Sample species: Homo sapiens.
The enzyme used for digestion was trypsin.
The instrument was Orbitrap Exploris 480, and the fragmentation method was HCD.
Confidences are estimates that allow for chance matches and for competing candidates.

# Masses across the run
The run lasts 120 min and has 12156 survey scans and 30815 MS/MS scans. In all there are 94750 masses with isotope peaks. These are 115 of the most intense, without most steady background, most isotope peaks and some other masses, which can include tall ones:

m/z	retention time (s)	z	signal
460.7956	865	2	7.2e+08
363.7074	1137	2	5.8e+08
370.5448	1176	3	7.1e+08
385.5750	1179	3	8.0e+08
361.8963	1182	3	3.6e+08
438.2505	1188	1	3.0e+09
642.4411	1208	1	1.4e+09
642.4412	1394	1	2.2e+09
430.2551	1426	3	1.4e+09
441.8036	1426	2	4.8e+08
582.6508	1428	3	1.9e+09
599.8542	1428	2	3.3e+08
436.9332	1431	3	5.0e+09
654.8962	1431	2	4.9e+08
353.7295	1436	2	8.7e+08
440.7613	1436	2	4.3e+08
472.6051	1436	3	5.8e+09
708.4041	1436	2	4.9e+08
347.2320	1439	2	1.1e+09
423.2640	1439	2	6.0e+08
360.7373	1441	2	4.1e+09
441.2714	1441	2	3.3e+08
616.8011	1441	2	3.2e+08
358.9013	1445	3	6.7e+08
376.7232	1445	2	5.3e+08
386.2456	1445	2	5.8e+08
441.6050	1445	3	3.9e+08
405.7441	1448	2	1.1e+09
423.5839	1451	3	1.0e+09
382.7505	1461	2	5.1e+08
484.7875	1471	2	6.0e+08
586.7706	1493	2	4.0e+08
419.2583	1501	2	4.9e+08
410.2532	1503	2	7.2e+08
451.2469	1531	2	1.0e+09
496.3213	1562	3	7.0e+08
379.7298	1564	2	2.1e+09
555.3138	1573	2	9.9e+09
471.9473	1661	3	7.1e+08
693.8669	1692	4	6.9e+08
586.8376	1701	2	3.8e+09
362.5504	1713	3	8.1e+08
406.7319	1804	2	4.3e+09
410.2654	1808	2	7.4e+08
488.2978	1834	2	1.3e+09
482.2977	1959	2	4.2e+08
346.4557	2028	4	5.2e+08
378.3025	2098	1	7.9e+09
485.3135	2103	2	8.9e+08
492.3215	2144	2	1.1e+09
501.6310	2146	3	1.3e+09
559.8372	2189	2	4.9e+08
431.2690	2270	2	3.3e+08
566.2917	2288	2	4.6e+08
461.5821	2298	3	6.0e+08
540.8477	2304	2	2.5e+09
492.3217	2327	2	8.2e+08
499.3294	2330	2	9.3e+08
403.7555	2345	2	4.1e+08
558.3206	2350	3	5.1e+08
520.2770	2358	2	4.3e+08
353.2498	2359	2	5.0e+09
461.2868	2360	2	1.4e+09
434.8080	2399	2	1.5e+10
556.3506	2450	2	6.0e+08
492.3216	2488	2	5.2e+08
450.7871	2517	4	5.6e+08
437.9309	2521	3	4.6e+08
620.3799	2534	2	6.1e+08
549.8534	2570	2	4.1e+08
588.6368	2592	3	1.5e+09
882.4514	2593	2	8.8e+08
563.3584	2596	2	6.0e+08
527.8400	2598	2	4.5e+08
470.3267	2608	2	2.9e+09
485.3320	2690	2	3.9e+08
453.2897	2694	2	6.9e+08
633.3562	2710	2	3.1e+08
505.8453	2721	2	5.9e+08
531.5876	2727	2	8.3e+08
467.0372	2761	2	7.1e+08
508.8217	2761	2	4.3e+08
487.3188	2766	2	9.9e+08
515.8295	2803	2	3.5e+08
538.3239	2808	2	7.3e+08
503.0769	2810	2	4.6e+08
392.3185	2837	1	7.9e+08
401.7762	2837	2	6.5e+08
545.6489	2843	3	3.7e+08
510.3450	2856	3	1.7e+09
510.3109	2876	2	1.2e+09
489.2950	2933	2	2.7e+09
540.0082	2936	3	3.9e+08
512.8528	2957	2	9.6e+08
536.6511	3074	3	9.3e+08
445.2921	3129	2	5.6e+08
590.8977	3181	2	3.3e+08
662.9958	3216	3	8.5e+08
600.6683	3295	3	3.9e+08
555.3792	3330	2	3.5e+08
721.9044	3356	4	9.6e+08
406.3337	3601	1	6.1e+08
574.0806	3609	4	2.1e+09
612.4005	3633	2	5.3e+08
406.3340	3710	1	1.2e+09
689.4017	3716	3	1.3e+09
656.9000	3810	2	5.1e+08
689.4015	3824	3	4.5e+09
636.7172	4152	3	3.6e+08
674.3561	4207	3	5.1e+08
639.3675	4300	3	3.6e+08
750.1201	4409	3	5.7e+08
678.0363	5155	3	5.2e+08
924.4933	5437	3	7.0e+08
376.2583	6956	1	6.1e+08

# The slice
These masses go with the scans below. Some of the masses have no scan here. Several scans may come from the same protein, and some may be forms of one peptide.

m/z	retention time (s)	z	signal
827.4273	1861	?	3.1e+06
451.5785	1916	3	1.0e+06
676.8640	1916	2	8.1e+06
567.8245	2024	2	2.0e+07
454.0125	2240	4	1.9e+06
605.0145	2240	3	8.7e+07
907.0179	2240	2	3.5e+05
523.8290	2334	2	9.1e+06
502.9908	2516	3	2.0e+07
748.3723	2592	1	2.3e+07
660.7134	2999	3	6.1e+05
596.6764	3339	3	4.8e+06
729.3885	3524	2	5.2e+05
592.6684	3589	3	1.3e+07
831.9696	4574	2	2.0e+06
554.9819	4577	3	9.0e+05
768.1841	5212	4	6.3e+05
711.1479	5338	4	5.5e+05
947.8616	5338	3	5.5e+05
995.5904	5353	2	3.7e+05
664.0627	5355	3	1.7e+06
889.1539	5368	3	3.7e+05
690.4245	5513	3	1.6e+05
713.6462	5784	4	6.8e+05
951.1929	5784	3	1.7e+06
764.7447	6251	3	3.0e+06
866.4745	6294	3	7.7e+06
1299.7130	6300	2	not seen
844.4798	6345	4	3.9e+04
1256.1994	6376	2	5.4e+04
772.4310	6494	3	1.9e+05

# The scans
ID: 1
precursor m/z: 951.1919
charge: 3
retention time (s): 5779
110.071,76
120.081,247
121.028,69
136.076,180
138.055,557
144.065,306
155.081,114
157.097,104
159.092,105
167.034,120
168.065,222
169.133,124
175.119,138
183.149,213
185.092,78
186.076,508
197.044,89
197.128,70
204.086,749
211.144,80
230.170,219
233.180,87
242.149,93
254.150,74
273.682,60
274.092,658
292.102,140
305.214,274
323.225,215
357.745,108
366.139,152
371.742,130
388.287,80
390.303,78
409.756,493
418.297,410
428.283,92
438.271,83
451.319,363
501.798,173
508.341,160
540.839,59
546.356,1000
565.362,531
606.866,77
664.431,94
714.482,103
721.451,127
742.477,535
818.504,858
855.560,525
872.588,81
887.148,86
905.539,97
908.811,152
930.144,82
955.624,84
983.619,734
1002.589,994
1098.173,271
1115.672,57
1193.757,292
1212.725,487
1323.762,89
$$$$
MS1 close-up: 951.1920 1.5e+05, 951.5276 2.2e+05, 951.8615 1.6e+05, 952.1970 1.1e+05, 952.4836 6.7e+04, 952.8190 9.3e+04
Peak assignments: 138.055 -> HexNAc fragment oxonium; 144.065 -> HexNAc fragment oxonium; 155.081 -> int. PG; 157.097 -> int. GV; 168.065 -> HexNAc-2H2O oxonium; 169.133 -> int. PV-CO; 183.149 -> int. PL-CO; 185.092 -> int. PS; 186.076 -> HexNAc-H2O oxonium; 197.128 -> int. PV; 204.086 -> HexNAc oxonium; 211.144 -> int. PL; 242.149 -> int. LQ; 254.150 -> int. PGV; 274.092 -> NeuAc-H2O oxonium; 292.102 -> NeuAc oxonium; 305.214 -> whole tag; 366.139 -> HexHexNAc oxonium; 390.303 -> a1; 409.756 -> y6++; 418.297 -> b1; 438.271 -> int. QPVL; 451.319 -> y1; 501.798 -> y8++; 508.341 -> y2; 546.356 -> b2; 565.362 -> y3; 606.866 -> y10++; 664.431 -> y4; 714.482 -> a4; 721.451 -> y5; 742.477 -> b4; 818.504 -> y6; 855.560 -> b5; 905.539 -> y7; 955.624 -> a6; 983.619 -> b6; 1002.589 -> y8; 1098.173 -> Y0++; 1115.672 -> y9; 1193.757 -> b8; 1212.725 -> y10; 1323.762 -> y11-NH3
Peptide call: (+304.21)-LQPVLQPLPS(+656.23)PGVGGK(+304.21)
Match confidence: 0.90
Competing matches: none close
Protein: Collagen alpha-3(VI) chain (COL6A3, P12111)

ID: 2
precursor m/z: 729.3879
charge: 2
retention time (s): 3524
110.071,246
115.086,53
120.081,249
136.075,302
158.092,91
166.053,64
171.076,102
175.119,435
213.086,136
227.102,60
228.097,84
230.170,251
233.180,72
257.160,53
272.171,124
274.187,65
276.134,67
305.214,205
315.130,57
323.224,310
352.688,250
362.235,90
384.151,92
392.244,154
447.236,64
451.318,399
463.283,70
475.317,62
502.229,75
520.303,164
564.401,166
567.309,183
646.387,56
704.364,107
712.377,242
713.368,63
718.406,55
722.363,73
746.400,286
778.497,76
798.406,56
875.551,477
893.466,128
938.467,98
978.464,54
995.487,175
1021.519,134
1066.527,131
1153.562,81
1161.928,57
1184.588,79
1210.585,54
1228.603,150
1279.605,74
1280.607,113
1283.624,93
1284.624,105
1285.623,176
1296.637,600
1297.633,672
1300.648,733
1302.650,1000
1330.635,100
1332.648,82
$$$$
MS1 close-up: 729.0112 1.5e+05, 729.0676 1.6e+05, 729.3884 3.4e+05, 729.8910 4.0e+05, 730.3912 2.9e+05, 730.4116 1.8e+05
Peak assignments: 120.081 -> imm(F); 136.075 -> imm(Y); 158.092 -> y1-NH3; 175.119 -> y1; 257.160 -> y2-NH3; 274.187 -> y2; 305.214 -> whole tag; 392.244 -> b1; 463.283 -> b2; 502.229 -> int. PEFQ; 520.303 -> b3; 712.377 -> y5; 718.406 -> a5; 746.400 -> b5; 893.466 -> b6; 938.467 -> y7; 978.464 -> y8-NH3; 995.487 -> y8; 1021.519 -> b7; 1066.527 -> y9; 1184.588 -> b8
Peptide call: (+304.21)-SAGPEFQYVR
Match confidence: 0.99
Competing matches: none close
Protein: Collagen alpha-3(VI) chain (COL6A3, P12111)

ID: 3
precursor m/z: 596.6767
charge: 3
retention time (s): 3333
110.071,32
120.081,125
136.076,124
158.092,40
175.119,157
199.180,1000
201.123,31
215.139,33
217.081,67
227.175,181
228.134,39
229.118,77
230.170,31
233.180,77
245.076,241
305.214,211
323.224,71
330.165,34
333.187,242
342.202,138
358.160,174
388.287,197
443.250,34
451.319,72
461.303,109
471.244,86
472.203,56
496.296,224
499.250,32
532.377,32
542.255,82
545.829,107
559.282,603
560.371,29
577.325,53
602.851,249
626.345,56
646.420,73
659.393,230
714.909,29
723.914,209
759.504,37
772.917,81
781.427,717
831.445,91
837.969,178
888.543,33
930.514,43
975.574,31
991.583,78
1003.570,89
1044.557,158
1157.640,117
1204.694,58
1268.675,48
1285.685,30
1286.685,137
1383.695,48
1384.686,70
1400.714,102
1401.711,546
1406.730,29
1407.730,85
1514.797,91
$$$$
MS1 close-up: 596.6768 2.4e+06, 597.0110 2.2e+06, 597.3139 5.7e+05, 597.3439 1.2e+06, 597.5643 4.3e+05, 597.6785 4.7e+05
Peak assignments: 158.092 -> y1-NH3; 175.119 -> y1; 199.180 -> a2; 201.123 -> int. ID-CO; 217.081 -> int. DE-CO; 227.175 -> b2; 228.134 -> int. LN; 229.118 -> int. ID; 245.076 -> int. DE; 305.214 -> whole tag; 333.187 -> y3; 342.202 -> b3; 358.160 -> int. IDE; 443.250 -> a4; 471.244 -> b4; 472.203 -> int. DELN; 496.296 -> y6++; 532.377 -> int. VK(+304.21); 542.255 -> y5-NH3; 545.829 -> y7++; 559.282 -> y5; 602.851 -> y8++; 646.420 -> int. NVK(+304.21); 659.393 -> y9++; 714.909 -> y10-H2O++; 723.914 -> y10++; 759.504 -> int. LNVK(+304.21); 772.917 -> y11-NH3++; 781.427 -> y11++; 837.969 -> y12++; 991.583 -> y6; 1204.694 -> y8
Peptide call: IIDELNVK(+304.21)PEGTR
Match confidence: 0.99
Competing matches: none close
Protein: Collagen alpha-3(VI) chain (COL6A3, P12111)

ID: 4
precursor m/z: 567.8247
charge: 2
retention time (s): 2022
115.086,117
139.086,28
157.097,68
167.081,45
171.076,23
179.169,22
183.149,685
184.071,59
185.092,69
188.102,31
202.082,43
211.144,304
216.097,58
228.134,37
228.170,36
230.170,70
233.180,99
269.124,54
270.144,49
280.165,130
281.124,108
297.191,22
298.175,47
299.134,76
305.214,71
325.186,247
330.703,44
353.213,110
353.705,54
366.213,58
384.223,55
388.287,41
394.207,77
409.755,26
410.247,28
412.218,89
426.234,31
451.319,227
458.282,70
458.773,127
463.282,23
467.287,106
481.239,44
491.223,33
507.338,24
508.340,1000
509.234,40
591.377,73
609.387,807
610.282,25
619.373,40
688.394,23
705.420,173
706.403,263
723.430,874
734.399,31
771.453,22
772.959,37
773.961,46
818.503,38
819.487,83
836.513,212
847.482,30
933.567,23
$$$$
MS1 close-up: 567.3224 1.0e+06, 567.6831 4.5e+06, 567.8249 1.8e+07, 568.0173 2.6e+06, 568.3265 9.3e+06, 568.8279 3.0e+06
Peak assignments: 157.097 -> int. SP-CO; 167.081 -> int. SP-H2O; 183.149 -> int. PL-CO; 184.071 -> b3-H2O; 185.092 -> int. SP; 188.102 -> int. NT-CO; 202.082 -> b3; 211.144 -> int. PL; 216.097 -> int. NT; 228.134 -> int. LN; 280.165 -> int. SPL-H2O; 281.124 -> b4-H2O; 298.175 -> int. SPL; 299.134 -> b4; 305.214 -> whole tag; 325.186 -> int. PLN; 353.213 -> y4-H2O++; 353.705 -> y4-NH3++; 384.223 -> a5; 394.207 -> b5-H2O; 409.755 -> y5-H2O++; 410.247 -> y5-NH3++; 412.218 -> b5; 426.234 -> int. PLNT; 451.319 -> y1; 458.282 -> y6-H2O++; 458.773 -> y6-NH3++; 467.287 -> y6++; 508.340 -> y2; 509.234 -> b6-NH3; 591.377 -> y3-H2O; 609.387 -> y3; 610.282 -> b7-NH3; 705.420 -> y4-H2O; 706.403 -> y4-NH3; 723.430 -> y4; 818.503 -> y5-H2O; 819.487 -> y5-NH3; 836.513 -> y5; 933.567 -> y6
Peptide call: GGSPLNTGK(+304.21)
Match confidence: 0.99
Competing matches: none close
Protein: Collagen alpha-3(VI) chain (COL6A3, P12111)

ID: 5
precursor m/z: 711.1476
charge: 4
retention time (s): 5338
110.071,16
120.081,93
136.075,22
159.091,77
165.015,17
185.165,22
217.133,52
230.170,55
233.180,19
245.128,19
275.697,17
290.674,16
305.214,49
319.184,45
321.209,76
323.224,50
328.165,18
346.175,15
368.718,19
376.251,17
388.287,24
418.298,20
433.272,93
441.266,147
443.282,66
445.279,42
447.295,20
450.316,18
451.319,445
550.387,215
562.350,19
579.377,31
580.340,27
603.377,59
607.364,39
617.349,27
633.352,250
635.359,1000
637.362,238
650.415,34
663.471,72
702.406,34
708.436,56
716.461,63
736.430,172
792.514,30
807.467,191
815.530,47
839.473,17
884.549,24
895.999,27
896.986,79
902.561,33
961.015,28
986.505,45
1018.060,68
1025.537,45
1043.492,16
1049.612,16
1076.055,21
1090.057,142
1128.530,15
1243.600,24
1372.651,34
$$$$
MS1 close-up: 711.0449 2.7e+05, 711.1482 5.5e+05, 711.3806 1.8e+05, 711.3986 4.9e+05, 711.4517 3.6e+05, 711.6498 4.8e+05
Peak assignments: 120.081 -> imm(F); 217.133 -> int. PF-CO; 245.128 -> int. PF; 275.697 -> y2++; 305.214 -> whole tag; 328.165 -> int. PFT-H2O; 346.175 -> int. PFT; 433.272 -> b1; 451.319 -> y1; 550.387 -> y2; 580.340 -> b2; 637.362 -> b3; 663.471 -> y3; 708.436 -> a4; 736.430 -> b4; 792.514 -> y4; 807.467 -> b5; 839.473 -> b13++; 895.999 -> y13++; 896.986 -> b14++; 961.015 -> b15++; 1018.060 -> y15++; 1025.537 -> b16++; 1049.612 -> y6; 1090.057 -> b17++
Peptide call: (+304.21)-QFGVAPFTIARNADQEELVK(+304.21)
Match confidence: 0.99
Competing matches: none close
Protein: Collagen alpha-3(VI) chain (COL6A3, P12111)

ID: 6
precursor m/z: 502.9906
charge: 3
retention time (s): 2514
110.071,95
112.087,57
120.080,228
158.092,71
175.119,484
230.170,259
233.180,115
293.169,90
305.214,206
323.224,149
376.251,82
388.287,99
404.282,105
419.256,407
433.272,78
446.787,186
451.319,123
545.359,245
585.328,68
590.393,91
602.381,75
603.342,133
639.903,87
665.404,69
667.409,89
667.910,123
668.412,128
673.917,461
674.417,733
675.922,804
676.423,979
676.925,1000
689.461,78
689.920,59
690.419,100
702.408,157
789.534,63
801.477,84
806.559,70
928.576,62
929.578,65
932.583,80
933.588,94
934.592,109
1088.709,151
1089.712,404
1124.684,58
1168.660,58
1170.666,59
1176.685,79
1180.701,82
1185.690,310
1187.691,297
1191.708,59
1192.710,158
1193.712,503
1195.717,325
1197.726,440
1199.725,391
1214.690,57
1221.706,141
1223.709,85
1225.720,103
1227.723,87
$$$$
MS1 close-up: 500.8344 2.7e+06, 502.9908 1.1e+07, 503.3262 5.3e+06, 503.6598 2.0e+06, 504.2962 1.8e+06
Peak assignments: 112.087 -> imm(R-NH3); 158.092 -> y1-NH3; 175.119 -> y1; 305.214 -> whole tag; 419.256 -> b1; 585.328 -> b3-H2O; 590.393 -> y2-NH3; 603.342 -> b3; 674.417 -> a4; 689.461 -> y3-NH3; 702.408 -> b4; 801.477 -> b5; 1088.709 -> y7
Peptide call: (+304.21)-NPSVVVK(+304.21)R
Match confidence: 0.90
Competing matches: none close
Protein: Collagen alpha-3(VI) chain (COL6A3, P12111)

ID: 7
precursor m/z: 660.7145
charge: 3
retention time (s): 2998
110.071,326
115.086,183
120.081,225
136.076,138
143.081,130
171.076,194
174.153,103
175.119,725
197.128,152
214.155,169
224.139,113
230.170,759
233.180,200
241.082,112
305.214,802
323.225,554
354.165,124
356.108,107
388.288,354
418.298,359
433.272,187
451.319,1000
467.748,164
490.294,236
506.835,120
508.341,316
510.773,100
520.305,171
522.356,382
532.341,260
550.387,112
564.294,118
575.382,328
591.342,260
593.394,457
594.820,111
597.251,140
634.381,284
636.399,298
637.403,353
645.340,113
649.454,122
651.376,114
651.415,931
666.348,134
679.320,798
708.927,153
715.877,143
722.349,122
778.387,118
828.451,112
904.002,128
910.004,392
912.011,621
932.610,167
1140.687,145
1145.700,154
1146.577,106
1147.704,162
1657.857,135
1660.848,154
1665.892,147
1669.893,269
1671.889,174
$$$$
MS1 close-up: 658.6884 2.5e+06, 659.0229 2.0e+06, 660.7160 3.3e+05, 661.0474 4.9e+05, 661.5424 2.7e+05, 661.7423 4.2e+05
Peak assignments: 305.214 -> whole tag; 451.319 -> y1; 467.748 -> b6++; 550.387 -> y2; 564.294 -> b3; 649.454 -> y3; 651.415 -> y9++; 666.348 -> b10++; 679.320 -> b4; 708.927 -> y10++; 715.877 -> b11++; 778.387 -> b5; 932.610 -> y6
Peptide call: (+304.21)-SGDDVRNPSVVVK(+304.21)
Match confidence: 0.99
Competing matches: none close
Protein: Collagen alpha-3(VI) chain (COL6A3, P12111)

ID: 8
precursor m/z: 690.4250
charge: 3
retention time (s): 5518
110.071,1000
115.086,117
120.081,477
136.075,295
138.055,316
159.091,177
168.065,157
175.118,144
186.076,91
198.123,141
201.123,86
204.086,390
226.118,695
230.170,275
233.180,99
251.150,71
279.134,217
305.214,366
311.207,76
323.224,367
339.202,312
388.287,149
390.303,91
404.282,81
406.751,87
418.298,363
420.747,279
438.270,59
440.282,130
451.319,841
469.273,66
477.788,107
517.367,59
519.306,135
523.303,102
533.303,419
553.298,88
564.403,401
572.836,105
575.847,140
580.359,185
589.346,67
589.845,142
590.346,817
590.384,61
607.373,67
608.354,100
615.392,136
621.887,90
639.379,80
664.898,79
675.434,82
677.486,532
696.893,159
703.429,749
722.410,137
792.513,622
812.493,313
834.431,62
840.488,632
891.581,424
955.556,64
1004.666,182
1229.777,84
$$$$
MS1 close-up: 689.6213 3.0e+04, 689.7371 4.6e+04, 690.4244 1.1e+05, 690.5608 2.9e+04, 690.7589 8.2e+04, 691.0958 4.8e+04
Peak assignments: 110.071 -> imm(H); 198.123 -> int. PQ-CO; 226.118 -> int. PQ; 251.150 -> int. LH; 305.214 -> whole tag; 339.202 -> int. PQI; 390.303 -> a1; 418.298 -> b1; 420.747 -> b5++; 438.270 -> int. PQIV; 451.319 -> y1; 469.273 -> b6++; 533.303 -> b7++; 553.298 -> int. PQIVN(+0.98); 564.403 -> y2; 589.845 -> b8++; 590.346 -> b3; 615.392 -> y8++; 639.379 -> b9++; 675.434 -> a4; 677.486 -> y3; 696.893 -> b10++; 703.429 -> b4; 792.513 -> y4; 812.493 -> a5; 840.488 -> b5; 891.581 -> y5; 1004.666 -> y6; 1229.777 -> y8
Peptide call: (+304.21)-IGDLHPQIVN(+0.98)LLK(+304.21)
Match confidence: 0.99
Competing matches: none close
Protein: Collagen alpha-3(VI) chain (COL6A3, P12111)

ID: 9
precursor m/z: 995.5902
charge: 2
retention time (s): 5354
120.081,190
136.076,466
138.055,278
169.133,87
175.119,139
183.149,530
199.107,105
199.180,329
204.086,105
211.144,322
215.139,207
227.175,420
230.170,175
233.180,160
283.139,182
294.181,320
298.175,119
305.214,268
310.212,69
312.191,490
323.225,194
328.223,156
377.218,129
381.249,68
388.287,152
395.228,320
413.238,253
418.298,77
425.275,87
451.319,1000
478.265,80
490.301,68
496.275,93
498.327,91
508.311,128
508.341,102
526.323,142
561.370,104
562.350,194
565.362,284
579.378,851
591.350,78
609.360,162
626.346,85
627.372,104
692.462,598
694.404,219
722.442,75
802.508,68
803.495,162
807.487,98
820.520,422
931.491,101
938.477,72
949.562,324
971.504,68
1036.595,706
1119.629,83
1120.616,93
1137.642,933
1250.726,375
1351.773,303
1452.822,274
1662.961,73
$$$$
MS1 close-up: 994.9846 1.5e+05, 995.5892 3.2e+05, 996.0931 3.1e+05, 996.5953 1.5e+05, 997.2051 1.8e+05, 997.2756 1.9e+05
Peak assignments: 183.149 -> int. PI-CO; 199.107 -> int. TP; 199.180 -> a2; 211.144 -> int. PI; 215.139 -> int. LT; 227.175 -> b2; 294.181 -> int. LTP-H2O; 305.214 -> whole tag; 310.212 -> b3-H2O; 312.191 -> int. LTP; 328.223 -> b3; 413.238 -> int. TPIT; 425.275 -> b4; 451.319 -> y1; 526.323 -> int. PITTL; 561.370 -> y2-H2O; 562.350 -> y2-NH3; 579.378 -> y2; 627.372 -> int. PITTLT; 692.462 -> y3; 722.442 -> b7-H2O; 802.508 -> y4-H2O; 803.495 -> y4-NH3; 820.520 -> y4; 949.562 -> y5; 1036.595 -> y6; 1119.629 -> y7-H2O; 1120.616 -> y7-NH3; 1137.642 -> y7; 1250.726 -> y8; 1351.773 -> y9; 1452.822 -> y10; 1662.961 -> y12
Peptide call: LLTPITTLTSEQIQK(+304.21)
Match confidence: 0.99
Competing matches: none close
Protein: Collagen alpha-3(VI) chain (COL6A3, P12111)

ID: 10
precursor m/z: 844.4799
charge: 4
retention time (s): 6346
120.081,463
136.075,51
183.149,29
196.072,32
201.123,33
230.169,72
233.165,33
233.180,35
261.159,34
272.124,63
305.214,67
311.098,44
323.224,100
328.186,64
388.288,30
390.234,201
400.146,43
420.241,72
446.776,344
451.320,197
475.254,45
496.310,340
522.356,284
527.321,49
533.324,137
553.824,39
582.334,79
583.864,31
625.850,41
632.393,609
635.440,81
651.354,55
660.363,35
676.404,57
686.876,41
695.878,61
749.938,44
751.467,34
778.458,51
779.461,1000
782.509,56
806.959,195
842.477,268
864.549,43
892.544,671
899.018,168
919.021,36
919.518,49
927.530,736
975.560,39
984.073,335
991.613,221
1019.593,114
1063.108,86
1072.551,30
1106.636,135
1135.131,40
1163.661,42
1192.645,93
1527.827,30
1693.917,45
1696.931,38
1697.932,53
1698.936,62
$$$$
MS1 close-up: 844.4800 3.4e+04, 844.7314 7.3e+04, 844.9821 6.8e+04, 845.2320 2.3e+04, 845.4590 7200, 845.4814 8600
Peak assignments: 120.081 -> imm(F); 233.165 -> int. FL-CO; 261.159 -> int. FL; 272.124 -> int. VDG; 305.214 -> whole tag; 328.186 -> int. LVD; 420.241 -> b1; 451.320 -> y1; 475.254 -> int. FLVD; 522.356 -> y2; 527.321 -> y6++; 533.324 -> b2; 583.864 -> y7++; 632.393 -> b3; 635.440 -> y3; 676.404 -> y9++; 749.938 -> y10++; 751.467 -> a4; 779.461 -> b4; 782.509 -> y4; 806.959 -> y11++; 842.477 -> y12++; 864.549 -> a5; 892.544 -> b5; 899.018 -> y13++; 919.021 -> y14-NH3++; 919.518 -> y14-NH3++ isotope; 927.530 -> y14++; 975.560 -> y15-NH3++; 984.073 -> y15++; 991.613 -> b6; 1019.593 -> y16++; 1063.108 -> y17++; 1106.636 -> b7; 1135.131 -> y19++; 1163.661 -> b8; 1192.645 -> y20++
Peptide call: (+304.21)-DIVFLVDGSSALGLANFNAIRDFIAK(+304.21)
Match confidence: 0.99
Competing matches: none close
Protein: Collagen alpha-3(VI) chain (COL6A3, P12111)

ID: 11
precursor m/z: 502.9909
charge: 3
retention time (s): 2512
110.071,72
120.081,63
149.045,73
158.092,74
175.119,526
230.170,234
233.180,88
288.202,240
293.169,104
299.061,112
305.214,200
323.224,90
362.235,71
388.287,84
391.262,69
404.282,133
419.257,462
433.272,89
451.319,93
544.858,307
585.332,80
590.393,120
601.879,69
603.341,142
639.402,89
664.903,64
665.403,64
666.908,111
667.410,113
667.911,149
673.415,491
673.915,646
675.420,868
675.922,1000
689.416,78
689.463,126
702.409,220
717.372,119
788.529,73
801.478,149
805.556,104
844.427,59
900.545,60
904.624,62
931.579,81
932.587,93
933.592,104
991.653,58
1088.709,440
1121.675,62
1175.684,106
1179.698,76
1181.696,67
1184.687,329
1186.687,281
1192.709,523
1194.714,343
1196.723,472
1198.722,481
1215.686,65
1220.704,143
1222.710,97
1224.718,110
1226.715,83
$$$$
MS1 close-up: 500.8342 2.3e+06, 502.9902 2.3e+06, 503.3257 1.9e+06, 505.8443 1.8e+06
The same precursor as scan 6 and at about the same time. Shared peaks include that scan's b1, b3, b4, b5, y1 and y7.
Peak assignments: 158.092 -> y1-NH3; 175.119 -> y1; 305.214 -> whole tag; 391.262 -> a1; 419.257 -> b1; 544.858 -> y7++; 585.332 -> b3-H2O; 590.393 -> y2-NH3; 603.341 -> b3; 689.463 -> y3-NH3; 702.409 -> b4; 788.529 -> y4-NH3; 801.478 -> b5; 805.556 -> y4; 900.545 -> b6; 904.624 -> y5; 991.653 -> y6; 1088.709 -> y7
Peptide call: (+304.21)-NPSVVVK(+304.21)R
Match confidence: 0.99
Competing matches: none close
Protein: Collagen alpha-3(VI) chain (COL6A3, P12111)

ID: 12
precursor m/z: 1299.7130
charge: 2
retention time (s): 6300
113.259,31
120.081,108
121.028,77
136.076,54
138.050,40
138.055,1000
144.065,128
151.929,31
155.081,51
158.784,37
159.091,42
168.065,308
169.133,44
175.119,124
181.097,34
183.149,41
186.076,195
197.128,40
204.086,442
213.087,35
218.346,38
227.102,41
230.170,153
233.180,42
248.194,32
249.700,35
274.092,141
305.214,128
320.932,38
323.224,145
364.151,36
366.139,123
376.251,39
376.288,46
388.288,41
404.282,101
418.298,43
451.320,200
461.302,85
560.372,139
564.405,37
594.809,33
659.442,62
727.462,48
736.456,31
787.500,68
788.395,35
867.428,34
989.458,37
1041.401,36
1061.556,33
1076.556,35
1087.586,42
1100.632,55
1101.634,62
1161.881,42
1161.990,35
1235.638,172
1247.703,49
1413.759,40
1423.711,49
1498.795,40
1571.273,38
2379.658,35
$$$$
Peak assignments: 120.081 -> imm(F); 136.076 -> imm(Y); 305.214 -> whole tag; 376.288 -> a1; 404.282 -> b1; 451.320 -> y1; 461.302 -> b2; 560.372 -> b3; 564.405 -> y2; 659.442 -> b4; 727.462 -> y3; 787.500 -> b5; 1100.632 -> y6; 1101.634 -> y6 isotope; 1247.703 -> y7
Peptide call: (+304.21)-VGVVQFSN(+0.98)DVFPEFYLK(+304.21) via the M+1 peak
Match confidence: 0.70
Competing matches: (+304.21)-VGVVQFSNDVFPEFYLK(+304.21) via the M+2 peak - 0.20
The 1 Da shift has two readings: isotope or deamidation.
Protein: Collagen alpha-3(VI) chain (COL6A3, P12111)

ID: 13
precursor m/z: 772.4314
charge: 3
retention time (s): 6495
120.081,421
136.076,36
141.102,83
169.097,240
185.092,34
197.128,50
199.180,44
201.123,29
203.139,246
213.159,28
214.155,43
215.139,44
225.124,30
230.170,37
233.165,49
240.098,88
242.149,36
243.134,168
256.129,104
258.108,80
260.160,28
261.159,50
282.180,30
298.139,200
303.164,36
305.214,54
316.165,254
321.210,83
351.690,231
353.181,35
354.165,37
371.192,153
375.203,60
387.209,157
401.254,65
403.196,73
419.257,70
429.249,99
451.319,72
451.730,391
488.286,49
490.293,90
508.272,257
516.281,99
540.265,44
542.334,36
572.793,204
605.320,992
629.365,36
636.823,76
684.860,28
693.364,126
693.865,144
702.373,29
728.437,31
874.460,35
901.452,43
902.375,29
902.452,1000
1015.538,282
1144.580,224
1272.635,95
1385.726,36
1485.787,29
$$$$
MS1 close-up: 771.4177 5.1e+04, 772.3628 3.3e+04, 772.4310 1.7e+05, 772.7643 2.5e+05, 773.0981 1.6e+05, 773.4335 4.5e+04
Peak assignments: 120.081 -> imm(F); 141.102 -> int. PA-CO; 169.097 -> int. PA; 185.092 -> int. SP; 201.123 -> int. LS; 203.139 -> y2; 213.159 -> int. IV; 214.155 -> int. QI-CO; 215.139 -> int. EL-CO; 225.124 -> int. EL-H2O; 233.165 -> int. FI-CO; 240.098 -> int. EQ-H2O; 242.149 -> int. QI; 243.134 -> int. EL; 256.129 -> int. SPA; 258.108 -> int. EQ; 261.159 -> int. FI; 298.139 -> int. PAE; 305.214 -> whole tag; 316.165 -> int. PAF; 353.181 -> int. LEQ-H2O; 371.192 -> int. LEQ; 403.196 -> int. SPAF; 419.257 -> b1; 429.249 -> int. PAFI; 490.293 -> b2; 540.265 -> int. PAELE; 542.334 -> int. PAFIL; 605.320 -> b3; 702.373 -> b4; 874.460 -> a6; 902.452 -> b6; 1015.538 -> b7; 1144.580 -> b8; 1272.635 -> b9; 1385.726 -> b10
Peptide call: (+304.21)-NADPAELEQIVLSPAFILA
Match confidence: 0.99
Competing matches: none close
Protein: Collagen alpha-3(VI) chain (COL6A3, P12111)

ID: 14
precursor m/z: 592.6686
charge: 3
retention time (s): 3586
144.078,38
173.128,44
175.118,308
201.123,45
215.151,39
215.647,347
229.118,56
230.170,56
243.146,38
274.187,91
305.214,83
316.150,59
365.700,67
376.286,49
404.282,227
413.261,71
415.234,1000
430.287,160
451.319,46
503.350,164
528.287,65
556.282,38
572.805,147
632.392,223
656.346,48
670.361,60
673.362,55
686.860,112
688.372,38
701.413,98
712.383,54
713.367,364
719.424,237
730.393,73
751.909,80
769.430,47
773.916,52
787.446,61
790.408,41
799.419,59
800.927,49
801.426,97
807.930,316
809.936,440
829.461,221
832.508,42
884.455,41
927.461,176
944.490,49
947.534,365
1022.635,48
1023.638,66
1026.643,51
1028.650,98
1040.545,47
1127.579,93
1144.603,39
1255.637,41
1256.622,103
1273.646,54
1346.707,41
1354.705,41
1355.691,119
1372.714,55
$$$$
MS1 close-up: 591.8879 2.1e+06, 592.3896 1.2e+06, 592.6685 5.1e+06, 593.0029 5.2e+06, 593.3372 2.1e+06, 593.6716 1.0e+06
Peak assignments: 173.128 -> int. SL-CO; 175.118 -> y1; 201.123 -> int. SL; 215.647 -> y3++; 229.118 -> int. VE; 274.187 -> y2; 305.214 -> whole tag; 316.150 -> int. VES; 365.700 -> y6++; 376.286 -> a1; 404.282 -> b1; 413.261 -> y3-NH3; 415.234 -> y7++; 430.287 -> y3; 503.350 -> b2; 528.287 -> y4-NH3; 572.805 -> y10++; 632.392 -> b3; 656.346 -> y5-NH3; 686.860 -> y12++; 701.413 -> b4-H2O; 712.383 -> y6-H2O; 713.367 -> y6-NH3; 719.424 -> b4; 730.393 -> y6; 751.909 -> b11++; 829.461 -> y7; 832.508 -> b5; 927.461 -> y8-NH3; 944.490 -> y8; 947.534 -> b6; 1040.545 -> y9-NH3; 1127.579 -> y10-NH3; 1144.603 -> y10; 1255.637 -> y11-H2O; 1256.622 -> y11-NH3; 1273.646 -> y11; 1346.707 -> b10; 1354.705 -> y12-H2O; 1355.691 -> y12-NH3; 1372.714 -> y12
Peptide call: (+304.21)-VVESLDVGQDRVR
Match confidence: 0.99
Competing matches: none close
Protein: Collagen alpha-3(VI) chain (COL6A3, P12111)

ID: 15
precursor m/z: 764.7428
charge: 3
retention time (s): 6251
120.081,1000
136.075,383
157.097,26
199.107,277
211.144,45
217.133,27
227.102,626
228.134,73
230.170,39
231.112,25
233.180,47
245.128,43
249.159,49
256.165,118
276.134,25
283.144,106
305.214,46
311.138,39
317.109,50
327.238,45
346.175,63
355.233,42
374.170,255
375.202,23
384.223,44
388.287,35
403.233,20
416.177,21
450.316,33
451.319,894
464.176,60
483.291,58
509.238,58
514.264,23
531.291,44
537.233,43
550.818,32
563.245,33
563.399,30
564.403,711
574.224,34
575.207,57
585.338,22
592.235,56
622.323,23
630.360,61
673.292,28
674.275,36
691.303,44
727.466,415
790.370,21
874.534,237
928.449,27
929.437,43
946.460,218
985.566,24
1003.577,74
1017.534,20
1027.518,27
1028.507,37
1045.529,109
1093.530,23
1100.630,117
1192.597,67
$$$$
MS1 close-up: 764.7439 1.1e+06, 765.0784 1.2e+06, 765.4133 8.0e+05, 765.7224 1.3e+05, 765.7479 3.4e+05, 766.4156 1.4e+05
Peak assignments: 120.081 -> imm(F); 136.075 -> imm(Y); 157.097 -> b2; 199.107 -> int. PE-CO; 217.133 -> int. FP-CO; 227.102 -> int. PE; 228.134 -> int. VQ; 245.128 -> int. FP; 256.165 -> b3; 276.134 -> int. QF; 283.144 -> int. FY-CO; 305.214 -> whole tag; 311.138 -> int. FY; 317.109 -> int. SND; 327.238 -> a4; 355.233 -> b4; 374.170 -> int. FPE; 375.202 -> int. VQF; 384.223 -> int. GVVQ; 416.177 -> int. SNDV; 451.319 -> y1; 464.176 -> int. FSND; 483.291 -> b5; 537.233 -> int. PEFY; 550.818 -> y6++; 564.403 -> y2; 630.360 -> b6; 727.466 -> y3; 874.534 -> y4; 928.449 -> b9-H2O; 929.437 -> b9-NH3; 946.460 -> b9; 985.566 -> y5-H2O; 1003.577 -> y5; 1017.534 -> a10; 1027.518 -> b10-H2O; 1028.507 -> b10-NH3; 1045.529 -> b10; 1100.630 -> y6; 1192.597 -> b11
Peptide call: VGVVQFSNDVFPEFYLK(+304.21)
Match confidence: 0.99
Competing matches: none close
Protein: Collagen alpha-3(VI) chain (COL6A3, P12111)

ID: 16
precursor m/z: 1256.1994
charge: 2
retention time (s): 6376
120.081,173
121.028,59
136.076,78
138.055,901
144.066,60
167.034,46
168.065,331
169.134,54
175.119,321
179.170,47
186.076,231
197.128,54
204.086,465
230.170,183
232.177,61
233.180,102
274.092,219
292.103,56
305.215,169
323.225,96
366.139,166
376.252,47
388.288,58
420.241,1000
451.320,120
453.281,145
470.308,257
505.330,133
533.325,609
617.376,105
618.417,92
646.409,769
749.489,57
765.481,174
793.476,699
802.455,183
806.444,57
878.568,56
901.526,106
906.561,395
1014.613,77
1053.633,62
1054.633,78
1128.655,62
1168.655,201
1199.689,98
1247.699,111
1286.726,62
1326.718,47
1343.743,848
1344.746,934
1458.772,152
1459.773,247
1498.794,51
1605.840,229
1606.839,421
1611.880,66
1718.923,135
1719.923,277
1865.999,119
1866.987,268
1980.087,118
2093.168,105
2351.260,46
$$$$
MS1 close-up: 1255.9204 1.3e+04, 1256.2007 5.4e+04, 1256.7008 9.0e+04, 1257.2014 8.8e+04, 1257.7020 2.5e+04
Peak assignments: 120.081 -> imm(F); 169.134 -> int. PV-CO; 175.119 -> y1; 197.128 -> int. PV; 305.215 -> whole tag; 420.241 -> b1; 453.281 -> y4-NH3; 470.308 -> y4; 505.330 -> a2; 533.325 -> b2; 617.376 -> y5; 618.417 -> a3; 646.409 -> b3; 765.481 -> a4; 793.476 -> b4; 802.455 -> y7; 878.568 -> a5; 901.526 -> y8; 906.561 -> b5; 1014.613 -> y9; 1053.633 -> b6; 1054.633 -> b6 isotope; 1128.655 -> y10; 1168.655 -> b7; 1199.689 -> y11; 1286.726 -> y12; 1326.718 -> y13-NH3; 1343.743 -> y13; 1344.746 -> y13 isotope; 1458.772 -> y14; 1459.773 -> y14 isotope; 1605.840 -> y15; 1606.839 -> y15 isotope; 1718.923 -> y16; 1719.923 -> y16 isotope; 1865.999 -> y17
Peptide call: (+304.21)-DILFLFDGSANLVGQFPVVR
Match confidence: 0.99
Competing matches: none close
Protein: Collagen alpha-3(VI) chain (COL6A3, P12111)

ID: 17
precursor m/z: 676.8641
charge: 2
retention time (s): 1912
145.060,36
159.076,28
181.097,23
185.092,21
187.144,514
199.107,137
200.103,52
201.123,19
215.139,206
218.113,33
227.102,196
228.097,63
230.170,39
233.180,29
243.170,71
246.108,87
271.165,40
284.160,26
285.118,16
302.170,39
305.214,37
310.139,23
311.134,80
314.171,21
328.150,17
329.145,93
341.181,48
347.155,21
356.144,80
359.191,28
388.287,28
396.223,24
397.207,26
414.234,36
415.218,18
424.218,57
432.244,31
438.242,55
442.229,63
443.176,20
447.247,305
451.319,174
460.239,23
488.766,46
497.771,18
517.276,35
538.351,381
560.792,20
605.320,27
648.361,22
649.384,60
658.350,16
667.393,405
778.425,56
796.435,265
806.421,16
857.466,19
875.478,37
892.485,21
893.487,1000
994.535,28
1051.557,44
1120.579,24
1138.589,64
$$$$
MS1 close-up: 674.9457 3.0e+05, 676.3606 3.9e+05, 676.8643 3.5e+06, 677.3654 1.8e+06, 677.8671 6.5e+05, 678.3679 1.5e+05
Peak assignments: 145.060 -> int. SG; 159.076 -> int. GT; 181.097 -> int. TP-H2O; 187.144 -> a2; 199.107 -> int. TP; 201.123 -> int. LS; 215.139 -> b2; 227.102 -> int. PE; 228.097 -> int. SGT-H2O; 246.108 -> int. SGT; 284.160 -> b3-H2O; 302.170 -> b3; 305.214 -> whole tag; 310.139 -> int. TPE-H2O; 328.150 -> int. TPE; 341.181 -> b4-H2O; 356.144 -> int. PEE; 359.191 -> b4; 432.244 -> a5; 438.242 -> y5-H2O++; 442.229 -> b5-H2O; 443.176 -> int. PEES; 447.247 -> y5++; 451.319 -> y1; 460.239 -> b5; 488.766 -> y6-H2O++; 497.771 -> y6++; 517.276 -> y7-H2O++; 538.351 -> y2; 560.792 -> y8-H2O++; 649.384 -> y3-H2O; 667.393 -> y3; 778.425 -> y4-H2O; 796.435 -> y4; 875.478 -> y5-H2O; 893.487 -> y5; 994.535 -> y6; 1051.557 -> y7; 1120.579 -> y8-H2O; 1138.589 -> y8
Peptide call: TLSGTPEESK(+304.21)
Match confidence: 0.99
Competing matches: none close
Protein: a variant or close relative of Collagen alpha-3(VI) chain (COL6A3, P12111)

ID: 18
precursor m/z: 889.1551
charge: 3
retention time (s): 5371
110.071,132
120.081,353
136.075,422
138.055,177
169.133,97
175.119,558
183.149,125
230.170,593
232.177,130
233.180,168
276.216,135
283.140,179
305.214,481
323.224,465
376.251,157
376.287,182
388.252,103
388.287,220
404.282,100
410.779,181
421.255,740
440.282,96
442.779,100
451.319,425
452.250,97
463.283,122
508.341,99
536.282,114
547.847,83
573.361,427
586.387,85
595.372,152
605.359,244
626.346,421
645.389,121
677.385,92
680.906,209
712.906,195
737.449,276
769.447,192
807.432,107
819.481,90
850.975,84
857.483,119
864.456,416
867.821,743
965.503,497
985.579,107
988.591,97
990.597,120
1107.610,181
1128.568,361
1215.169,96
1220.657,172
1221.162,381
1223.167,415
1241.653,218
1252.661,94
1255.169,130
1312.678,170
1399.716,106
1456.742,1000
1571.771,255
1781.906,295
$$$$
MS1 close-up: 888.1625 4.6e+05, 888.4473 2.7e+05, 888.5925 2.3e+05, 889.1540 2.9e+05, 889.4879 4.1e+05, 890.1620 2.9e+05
Peak assignments: 120.081 -> imm(F); 136.075 -> imm(Y); 175.119 -> y1; 305.214 -> whole tag; 421.255 -> y3; 442.779 -> b2++; 452.250 -> b1; 536.282 -> y4; 547.847 -> b4++; 605.359 -> b5++; 677.385 -> b7++; 712.906 -> b8++; 769.447 -> b9++; 807.432 -> y7; 850.975 -> b10++; 864.456 -> y8; 867.821 -> p-CH4SO+++; 965.503 -> y9; 1107.610 -> y18++; 1128.568 -> y10; 1241.653 -> y11; 1312.678 -> y12; 1399.716 -> y13; 1456.742 -> y14; 1571.771 -> y15; 1781.906 -> y17
Peptide call: (+304.21)-M(+15.99)K(+304.21)PLDGSALYTGSALDFVR
Match confidence: 0.99
Competing matches: none close
Protein: Collagen alpha-3(VI) chain (COL6A3, P12111)

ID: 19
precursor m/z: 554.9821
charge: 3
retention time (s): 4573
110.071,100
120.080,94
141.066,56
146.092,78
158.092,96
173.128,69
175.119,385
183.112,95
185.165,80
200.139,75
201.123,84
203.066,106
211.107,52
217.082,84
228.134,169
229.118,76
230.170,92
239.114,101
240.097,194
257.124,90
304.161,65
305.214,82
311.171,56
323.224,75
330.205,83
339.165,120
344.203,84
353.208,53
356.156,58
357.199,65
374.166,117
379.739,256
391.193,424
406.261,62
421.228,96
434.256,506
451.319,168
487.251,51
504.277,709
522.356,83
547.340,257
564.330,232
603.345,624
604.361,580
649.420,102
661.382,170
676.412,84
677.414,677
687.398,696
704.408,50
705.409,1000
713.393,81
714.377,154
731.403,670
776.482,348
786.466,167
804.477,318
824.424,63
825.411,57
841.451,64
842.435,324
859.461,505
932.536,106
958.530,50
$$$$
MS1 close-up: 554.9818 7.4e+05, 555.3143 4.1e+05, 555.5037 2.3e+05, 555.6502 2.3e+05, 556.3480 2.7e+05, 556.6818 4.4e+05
Peak assignments: 158.092 -> y1-NH3; 173.128 -> int. TV-CO; 175.119 -> y1; 183.112 -> int. TV-H2O; 200.139 -> int. VQ-CO; 201.123 -> int. TV; 217.082 -> int. SE; 228.134 -> int. VQ; 257.124 -> int. QQ; 304.161 -> y2; 305.214 -> whole tag; 357.199 -> y6-H2O++; 374.166 -> y3-NH3; 391.193 -> y3; 406.261 -> a1; 421.228 -> y7-H2O++; 434.256 -> b1; 487.251 -> y4-NH3; 504.277 -> y4; 547.340 -> b2; 603.345 -> y5; 604.361 -> b3; 677.414 -> a4; 687.398 -> b4-H2O; 705.409 -> b4; 713.393 -> y6-H2O; 714.377 -> y6-NH3; 731.403 -> y6; 776.482 -> a5; 786.466 -> b5-H2O; 804.477 -> b5; 841.451 -> y7-H2O; 842.435 -> y7-NH3; 859.461 -> y7; 932.536 -> b6; 958.530 -> y8
Peptide call: (+304.21)-Q(+0.98)LGTVQQVISER
Match confidence: 0.99
Competing matches: none close
Protein: Collagen alpha-3(VI) chain (COL6A3, P12111)

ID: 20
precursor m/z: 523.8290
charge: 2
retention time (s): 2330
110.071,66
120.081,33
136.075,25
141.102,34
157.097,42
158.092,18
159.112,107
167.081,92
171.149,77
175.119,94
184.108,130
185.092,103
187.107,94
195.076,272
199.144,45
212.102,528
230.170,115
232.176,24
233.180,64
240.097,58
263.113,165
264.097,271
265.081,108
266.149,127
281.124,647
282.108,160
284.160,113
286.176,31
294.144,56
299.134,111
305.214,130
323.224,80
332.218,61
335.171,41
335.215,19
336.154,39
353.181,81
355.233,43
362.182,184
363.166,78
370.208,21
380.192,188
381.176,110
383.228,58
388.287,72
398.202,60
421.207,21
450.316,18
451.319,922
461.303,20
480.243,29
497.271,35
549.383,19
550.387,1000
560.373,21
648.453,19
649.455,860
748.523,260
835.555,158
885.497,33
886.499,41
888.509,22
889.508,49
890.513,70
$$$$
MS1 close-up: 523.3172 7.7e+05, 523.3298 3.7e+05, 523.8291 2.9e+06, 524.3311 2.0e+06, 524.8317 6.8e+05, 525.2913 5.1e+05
Compared with scan 7, this peptide measures about 933.48 Da lighter. Shared peaks include that scan's y1, y2 and y3.
Peak assignments: 157.097 -> int. PS-CO; 159.112 -> int. SV-CO; 167.081 -> int. PS-H2O; 171.149 -> int. VV-CO; 184.108 -> a2; 185.092 -> int. PS; 187.107 -> int. SV; 195.076 -> b2-NH3; 199.144 -> int. VV; 212.102 -> b2; 266.149 -> int. PSV-H2O; 281.124 -> b3-H2O; 282.108 -> b3-NH3; 284.160 -> int. PSV; 286.176 -> int. SVV; 299.134 -> b3; 305.214 -> whole tag; 370.208 -> a4; 380.192 -> b4-H2O; 381.176 -> b4-NH3; 383.228 -> int. PSVV; 398.202 -> b4; 451.319 -> y1; 480.243 -> b5-NH3; 497.271 -> b5; 550.387 -> y2; 649.455 -> y3; 748.523 -> y4; 835.555 -> y5
Peptide call: NPSVVVK(+304.21)
Match confidence: 0.98
Competing matches: none close
Protein: Collagen alpha-3(VI) chain (COL6A3, P12111)

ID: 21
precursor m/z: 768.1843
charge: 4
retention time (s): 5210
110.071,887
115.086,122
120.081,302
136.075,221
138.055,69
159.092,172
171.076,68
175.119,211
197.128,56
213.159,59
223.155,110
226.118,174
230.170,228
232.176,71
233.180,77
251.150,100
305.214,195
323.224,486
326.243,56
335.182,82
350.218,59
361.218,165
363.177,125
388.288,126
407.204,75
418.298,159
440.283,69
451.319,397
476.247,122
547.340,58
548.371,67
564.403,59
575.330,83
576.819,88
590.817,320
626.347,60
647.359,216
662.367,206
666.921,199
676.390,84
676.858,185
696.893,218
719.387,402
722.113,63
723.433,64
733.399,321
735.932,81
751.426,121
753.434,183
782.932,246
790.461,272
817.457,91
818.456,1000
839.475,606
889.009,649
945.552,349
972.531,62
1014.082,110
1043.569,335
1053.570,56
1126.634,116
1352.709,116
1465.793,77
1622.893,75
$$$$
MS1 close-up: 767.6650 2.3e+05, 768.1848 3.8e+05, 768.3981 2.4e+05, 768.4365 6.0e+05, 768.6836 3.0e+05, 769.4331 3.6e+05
Peak assignments: 110.071 -> imm(H); 175.119 -> y1; 197.128 -> int. VP; 213.159 -> int. LV; 223.155 -> int. HL-CO; 226.118 -> int. PQ; 251.150 -> int. HL; 305.214 -> whole tag; 326.243 -> int. LVL; 350.218 -> int. HLV; 361.218 -> y3; 363.177 -> int. PQH; 418.298 -> b1; 476.247 -> y4; 547.340 -> b2; 575.330 -> int. PQHLV; 590.817 -> b8++; 647.359 -> b9++; 662.367 -> b3; 676.390 -> y16+++; 676.858 -> y10++; 696.893 -> b10++; 719.387 -> b4; 733.399 -> y11++; 751.426 -> y18+++; 753.434 -> b11++; 782.932 -> y12++; 790.461 -> a5; 818.456 -> b5; 839.475 -> y13++; 889.009 -> y14++; 945.552 -> y15++; 1014.082 -> y16++; 1043.569 -> b7; 1126.634 -> y18++; 1352.709 -> y10; 1465.793 -> y11
Peptide call: (+304.21)-IEDGVPQHLVLVLGGK(+304.21)SQDDVSR
Match confidence: 0.99
Competing matches: none close
Protein: Collagen alpha-3(VI) chain (COL6A3, P12111)

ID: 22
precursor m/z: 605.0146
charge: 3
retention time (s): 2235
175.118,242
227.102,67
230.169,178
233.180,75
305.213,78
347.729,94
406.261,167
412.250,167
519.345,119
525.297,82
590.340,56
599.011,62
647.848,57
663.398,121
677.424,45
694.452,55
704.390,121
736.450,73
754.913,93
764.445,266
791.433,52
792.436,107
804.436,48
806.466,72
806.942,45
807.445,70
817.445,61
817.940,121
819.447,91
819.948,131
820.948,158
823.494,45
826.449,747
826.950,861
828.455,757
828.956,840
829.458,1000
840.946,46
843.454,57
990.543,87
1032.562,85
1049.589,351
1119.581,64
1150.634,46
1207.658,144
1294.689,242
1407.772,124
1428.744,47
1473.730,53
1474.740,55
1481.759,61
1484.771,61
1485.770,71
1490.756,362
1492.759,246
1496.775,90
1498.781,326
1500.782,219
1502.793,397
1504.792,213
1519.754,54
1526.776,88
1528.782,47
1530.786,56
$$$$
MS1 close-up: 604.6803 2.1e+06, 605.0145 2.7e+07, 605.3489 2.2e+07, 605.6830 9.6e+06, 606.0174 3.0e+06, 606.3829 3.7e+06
Peak assignments: 175.118 -> y1; 305.213 -> whole tag; 347.729 -> y3++; 406.261 -> b1; 412.250 -> y4++; 519.345 -> b2; 525.297 -> y6++; 599.011 -> p-H2O+++; 647.848 -> y9++; 663.398 -> b4; 677.424 -> y3-NH3; 694.452 -> y3; 704.390 -> y10++; 736.450 -> a5; 764.445 -> b5; 806.466 -> y4-NH3; 823.494 -> y4; 990.543 -> b7; 1032.562 -> y6-NH3; 1049.589 -> y6; 1119.581 -> b8; 1150.634 -> y7; 1207.658 -> y8; 1294.689 -> y9; 1407.772 -> y10
Peptide call: (+304.21)-TLSGTPEESK(+304.21)R
Match confidence: 0.99
Competing matches: none close
Protein: a variant or close relative of Collagen alpha-3(VI) chain (COL6A3, P12111)

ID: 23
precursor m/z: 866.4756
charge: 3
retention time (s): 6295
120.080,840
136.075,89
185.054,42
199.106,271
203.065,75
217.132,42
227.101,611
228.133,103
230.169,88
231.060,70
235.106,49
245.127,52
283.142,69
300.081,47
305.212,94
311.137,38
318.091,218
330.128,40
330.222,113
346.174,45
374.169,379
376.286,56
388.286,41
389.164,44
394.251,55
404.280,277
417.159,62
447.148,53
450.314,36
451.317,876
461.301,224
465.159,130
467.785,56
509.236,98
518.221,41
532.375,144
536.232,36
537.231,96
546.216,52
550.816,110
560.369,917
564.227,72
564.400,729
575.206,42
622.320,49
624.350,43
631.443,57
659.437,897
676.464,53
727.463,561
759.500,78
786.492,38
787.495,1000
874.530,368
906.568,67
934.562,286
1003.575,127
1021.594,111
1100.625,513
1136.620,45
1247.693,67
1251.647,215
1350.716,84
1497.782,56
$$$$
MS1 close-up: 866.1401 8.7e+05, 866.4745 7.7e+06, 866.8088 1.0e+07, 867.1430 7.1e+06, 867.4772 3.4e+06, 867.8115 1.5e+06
Compared with scan 15, the neutral mass is about 305.20 Da heavier. Recurring here: that scan's y1, y2, y3, y4, y5, y6 and y6++. Moved by the same mass: scan 15's b9 to 1251.647, b10 to 1350.716, b11 to 1497.782.
Peak assignments: 120.080 -> imm(F); 136.075 -> imm(Y); 185.054 -> int. SN(+0.98)-H2O; 199.106 -> int. PE-CO; 203.065 -> int. SN(+0.98); 217.132 -> int. FP-CO; 227.101 -> int. PE; 228.133 -> int. VQ; 231.060 -> int. N(+0.98)D; 235.106 -> int. FS; 245.127 -> int. FP; 283.142 -> int. FY-CO; 300.081 -> int. SN(+0.98)D-H2O; 305.212 -> whole tag; 311.137 -> int. FY; 318.091 -> int. SN(+0.98)D; 330.128 -> int. N(+0.98)DV; 374.169 -> int. FPE; 376.286 -> a1; 404.280 -> b1; 417.159 -> int. SN(+0.98)DV; 451.317 -> y1; 461.301 -> b2; 465.159 -> int. FSN(+0.98)D; 532.375 -> a3; 537.231 -> int. PEFY; 550.816 -> y6++; 560.369 -> b3; 564.400 -> y2; 624.350 -> y7++; 631.443 -> a4; 659.437 -> b4; 727.463 -> y3; 759.500 -> a5; 787.495 -> b5; 874.530 -> y4; 906.568 -> a6; 934.562 -> b6; 1003.575 -> y5; 1021.594 -> b7; 1100.625 -> y6; 1136.620 -> b8; 1247.693 -> y7; 1251.647 -> b9; 1350.716 -> b10; 1497.782 -> b11
Peptide call: (+304.21)-VGVVQFSN(+0.98)DVFPEFYLK(+304.21)
Match confidence: 0.99
Competing matches: none close
Protein: Collagen alpha-3(VI) chain (COL6A3, P12111)

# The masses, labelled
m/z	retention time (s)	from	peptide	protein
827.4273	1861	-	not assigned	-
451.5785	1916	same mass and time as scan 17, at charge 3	TLSGTPEESK(+304.21)	a variant or close relative of COL6A3
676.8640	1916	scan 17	TLSGTPEESK(+304.21)	a variant or close relative of COL6A3
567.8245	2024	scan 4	GGSPLNTGK(+304.21)	COL6A3
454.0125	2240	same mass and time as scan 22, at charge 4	(+304.21)-TLSGTPEESK(+304.21)R	a variant or close relative of COL6A3
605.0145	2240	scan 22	(+304.21)-TLSGTPEESK(+304.21)R	a variant or close relative of COL6A3
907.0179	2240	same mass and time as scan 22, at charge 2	(+304.21)-TLSGTPEESK(+304.21)R	a variant or close relative of COL6A3
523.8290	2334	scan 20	NPSVVVK(+304.21)	COL6A3
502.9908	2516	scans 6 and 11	(+304.21)-NPSVVVK(+304.21)R	COL6A3
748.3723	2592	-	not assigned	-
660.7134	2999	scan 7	(+304.21)-SGDDVRNPSVVVK(+304.21)	COL6A3
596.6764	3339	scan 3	IIDELNVK(+304.21)PEGTR	COL6A3
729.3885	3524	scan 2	(+304.21)-SAGPEFQYVR	COL6A3
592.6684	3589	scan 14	(+304.21)-VVESLDVGQDRVR	COL6A3
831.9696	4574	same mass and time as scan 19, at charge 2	(+304.21)-Q(+0.98)LGTVQQVISER	COL6A3
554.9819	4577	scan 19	(+304.21)-Q(+0.98)LGTVQQVISER	COL6A3
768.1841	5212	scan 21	(+304.21)-IEDGVPQHLVLVLGGK(+304.21)SQDDVSR	COL6A3
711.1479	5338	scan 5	(+304.21)-QFGVAPFTIARNADQEELVK(+304.21)	COL6A3
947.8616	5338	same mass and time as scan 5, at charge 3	(+304.21)-QFGVAPFTIARNADQEELVK(+304.21)	COL6A3
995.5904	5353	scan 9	LLTPITTLTSEQIQK(+304.21)	COL6A3
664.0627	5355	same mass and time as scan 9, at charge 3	LLTPITTLTSEQIQK(+304.21)	COL6A3
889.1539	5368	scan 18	(+304.21)-M(+15.99)K(+304.21)PLDGSALYTGSALDFVR	COL6A3
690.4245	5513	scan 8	(+304.21)-IGDLHPQIVN(+0.98)LLK(+304.21)	COL6A3
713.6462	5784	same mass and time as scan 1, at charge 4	(+304.21)-LQPVLQPLPS(+656.23)PGVGGK(+304.21)	COL6A3
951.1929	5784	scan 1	(+304.21)-LQPVLQPLPS(+656.23)PGVGGK(+304.21)	COL6A3
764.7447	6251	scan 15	VGVVQFSNDVFPEFYLK(+304.21)	COL6A3
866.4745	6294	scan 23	(+304.21)-VGVVQFSN(+0.98)DVFPEFYLK(+304.21)	COL6A3
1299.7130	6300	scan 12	(+304.21)-VGVVQFSN(+0.98)DVFPEFYLK(+304.21) via the M+1 peak (uncertain)	COL6A3
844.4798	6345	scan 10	(+304.21)-DIVFLVDGSSALGLANFNAIRDFIAK(+304.21)	COL6A3
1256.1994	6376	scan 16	(+304.21)-DILFLFDGSANLVGQFPVVR	COL6A3
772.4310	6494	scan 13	(+304.21)-NADPAELEQIVLSPAFILA	COL6A3

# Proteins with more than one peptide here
- Scans 1, 2, 3, 4, 5, 6, 7, 8, 9, 10, 11, 12, 13, 14, 15, 16, 17, 18, 19, 20, 21, 22 and 23: 20 peptides of Collagen alpha-3(VI) chain (COL6A3, P12111) or of its close relatives.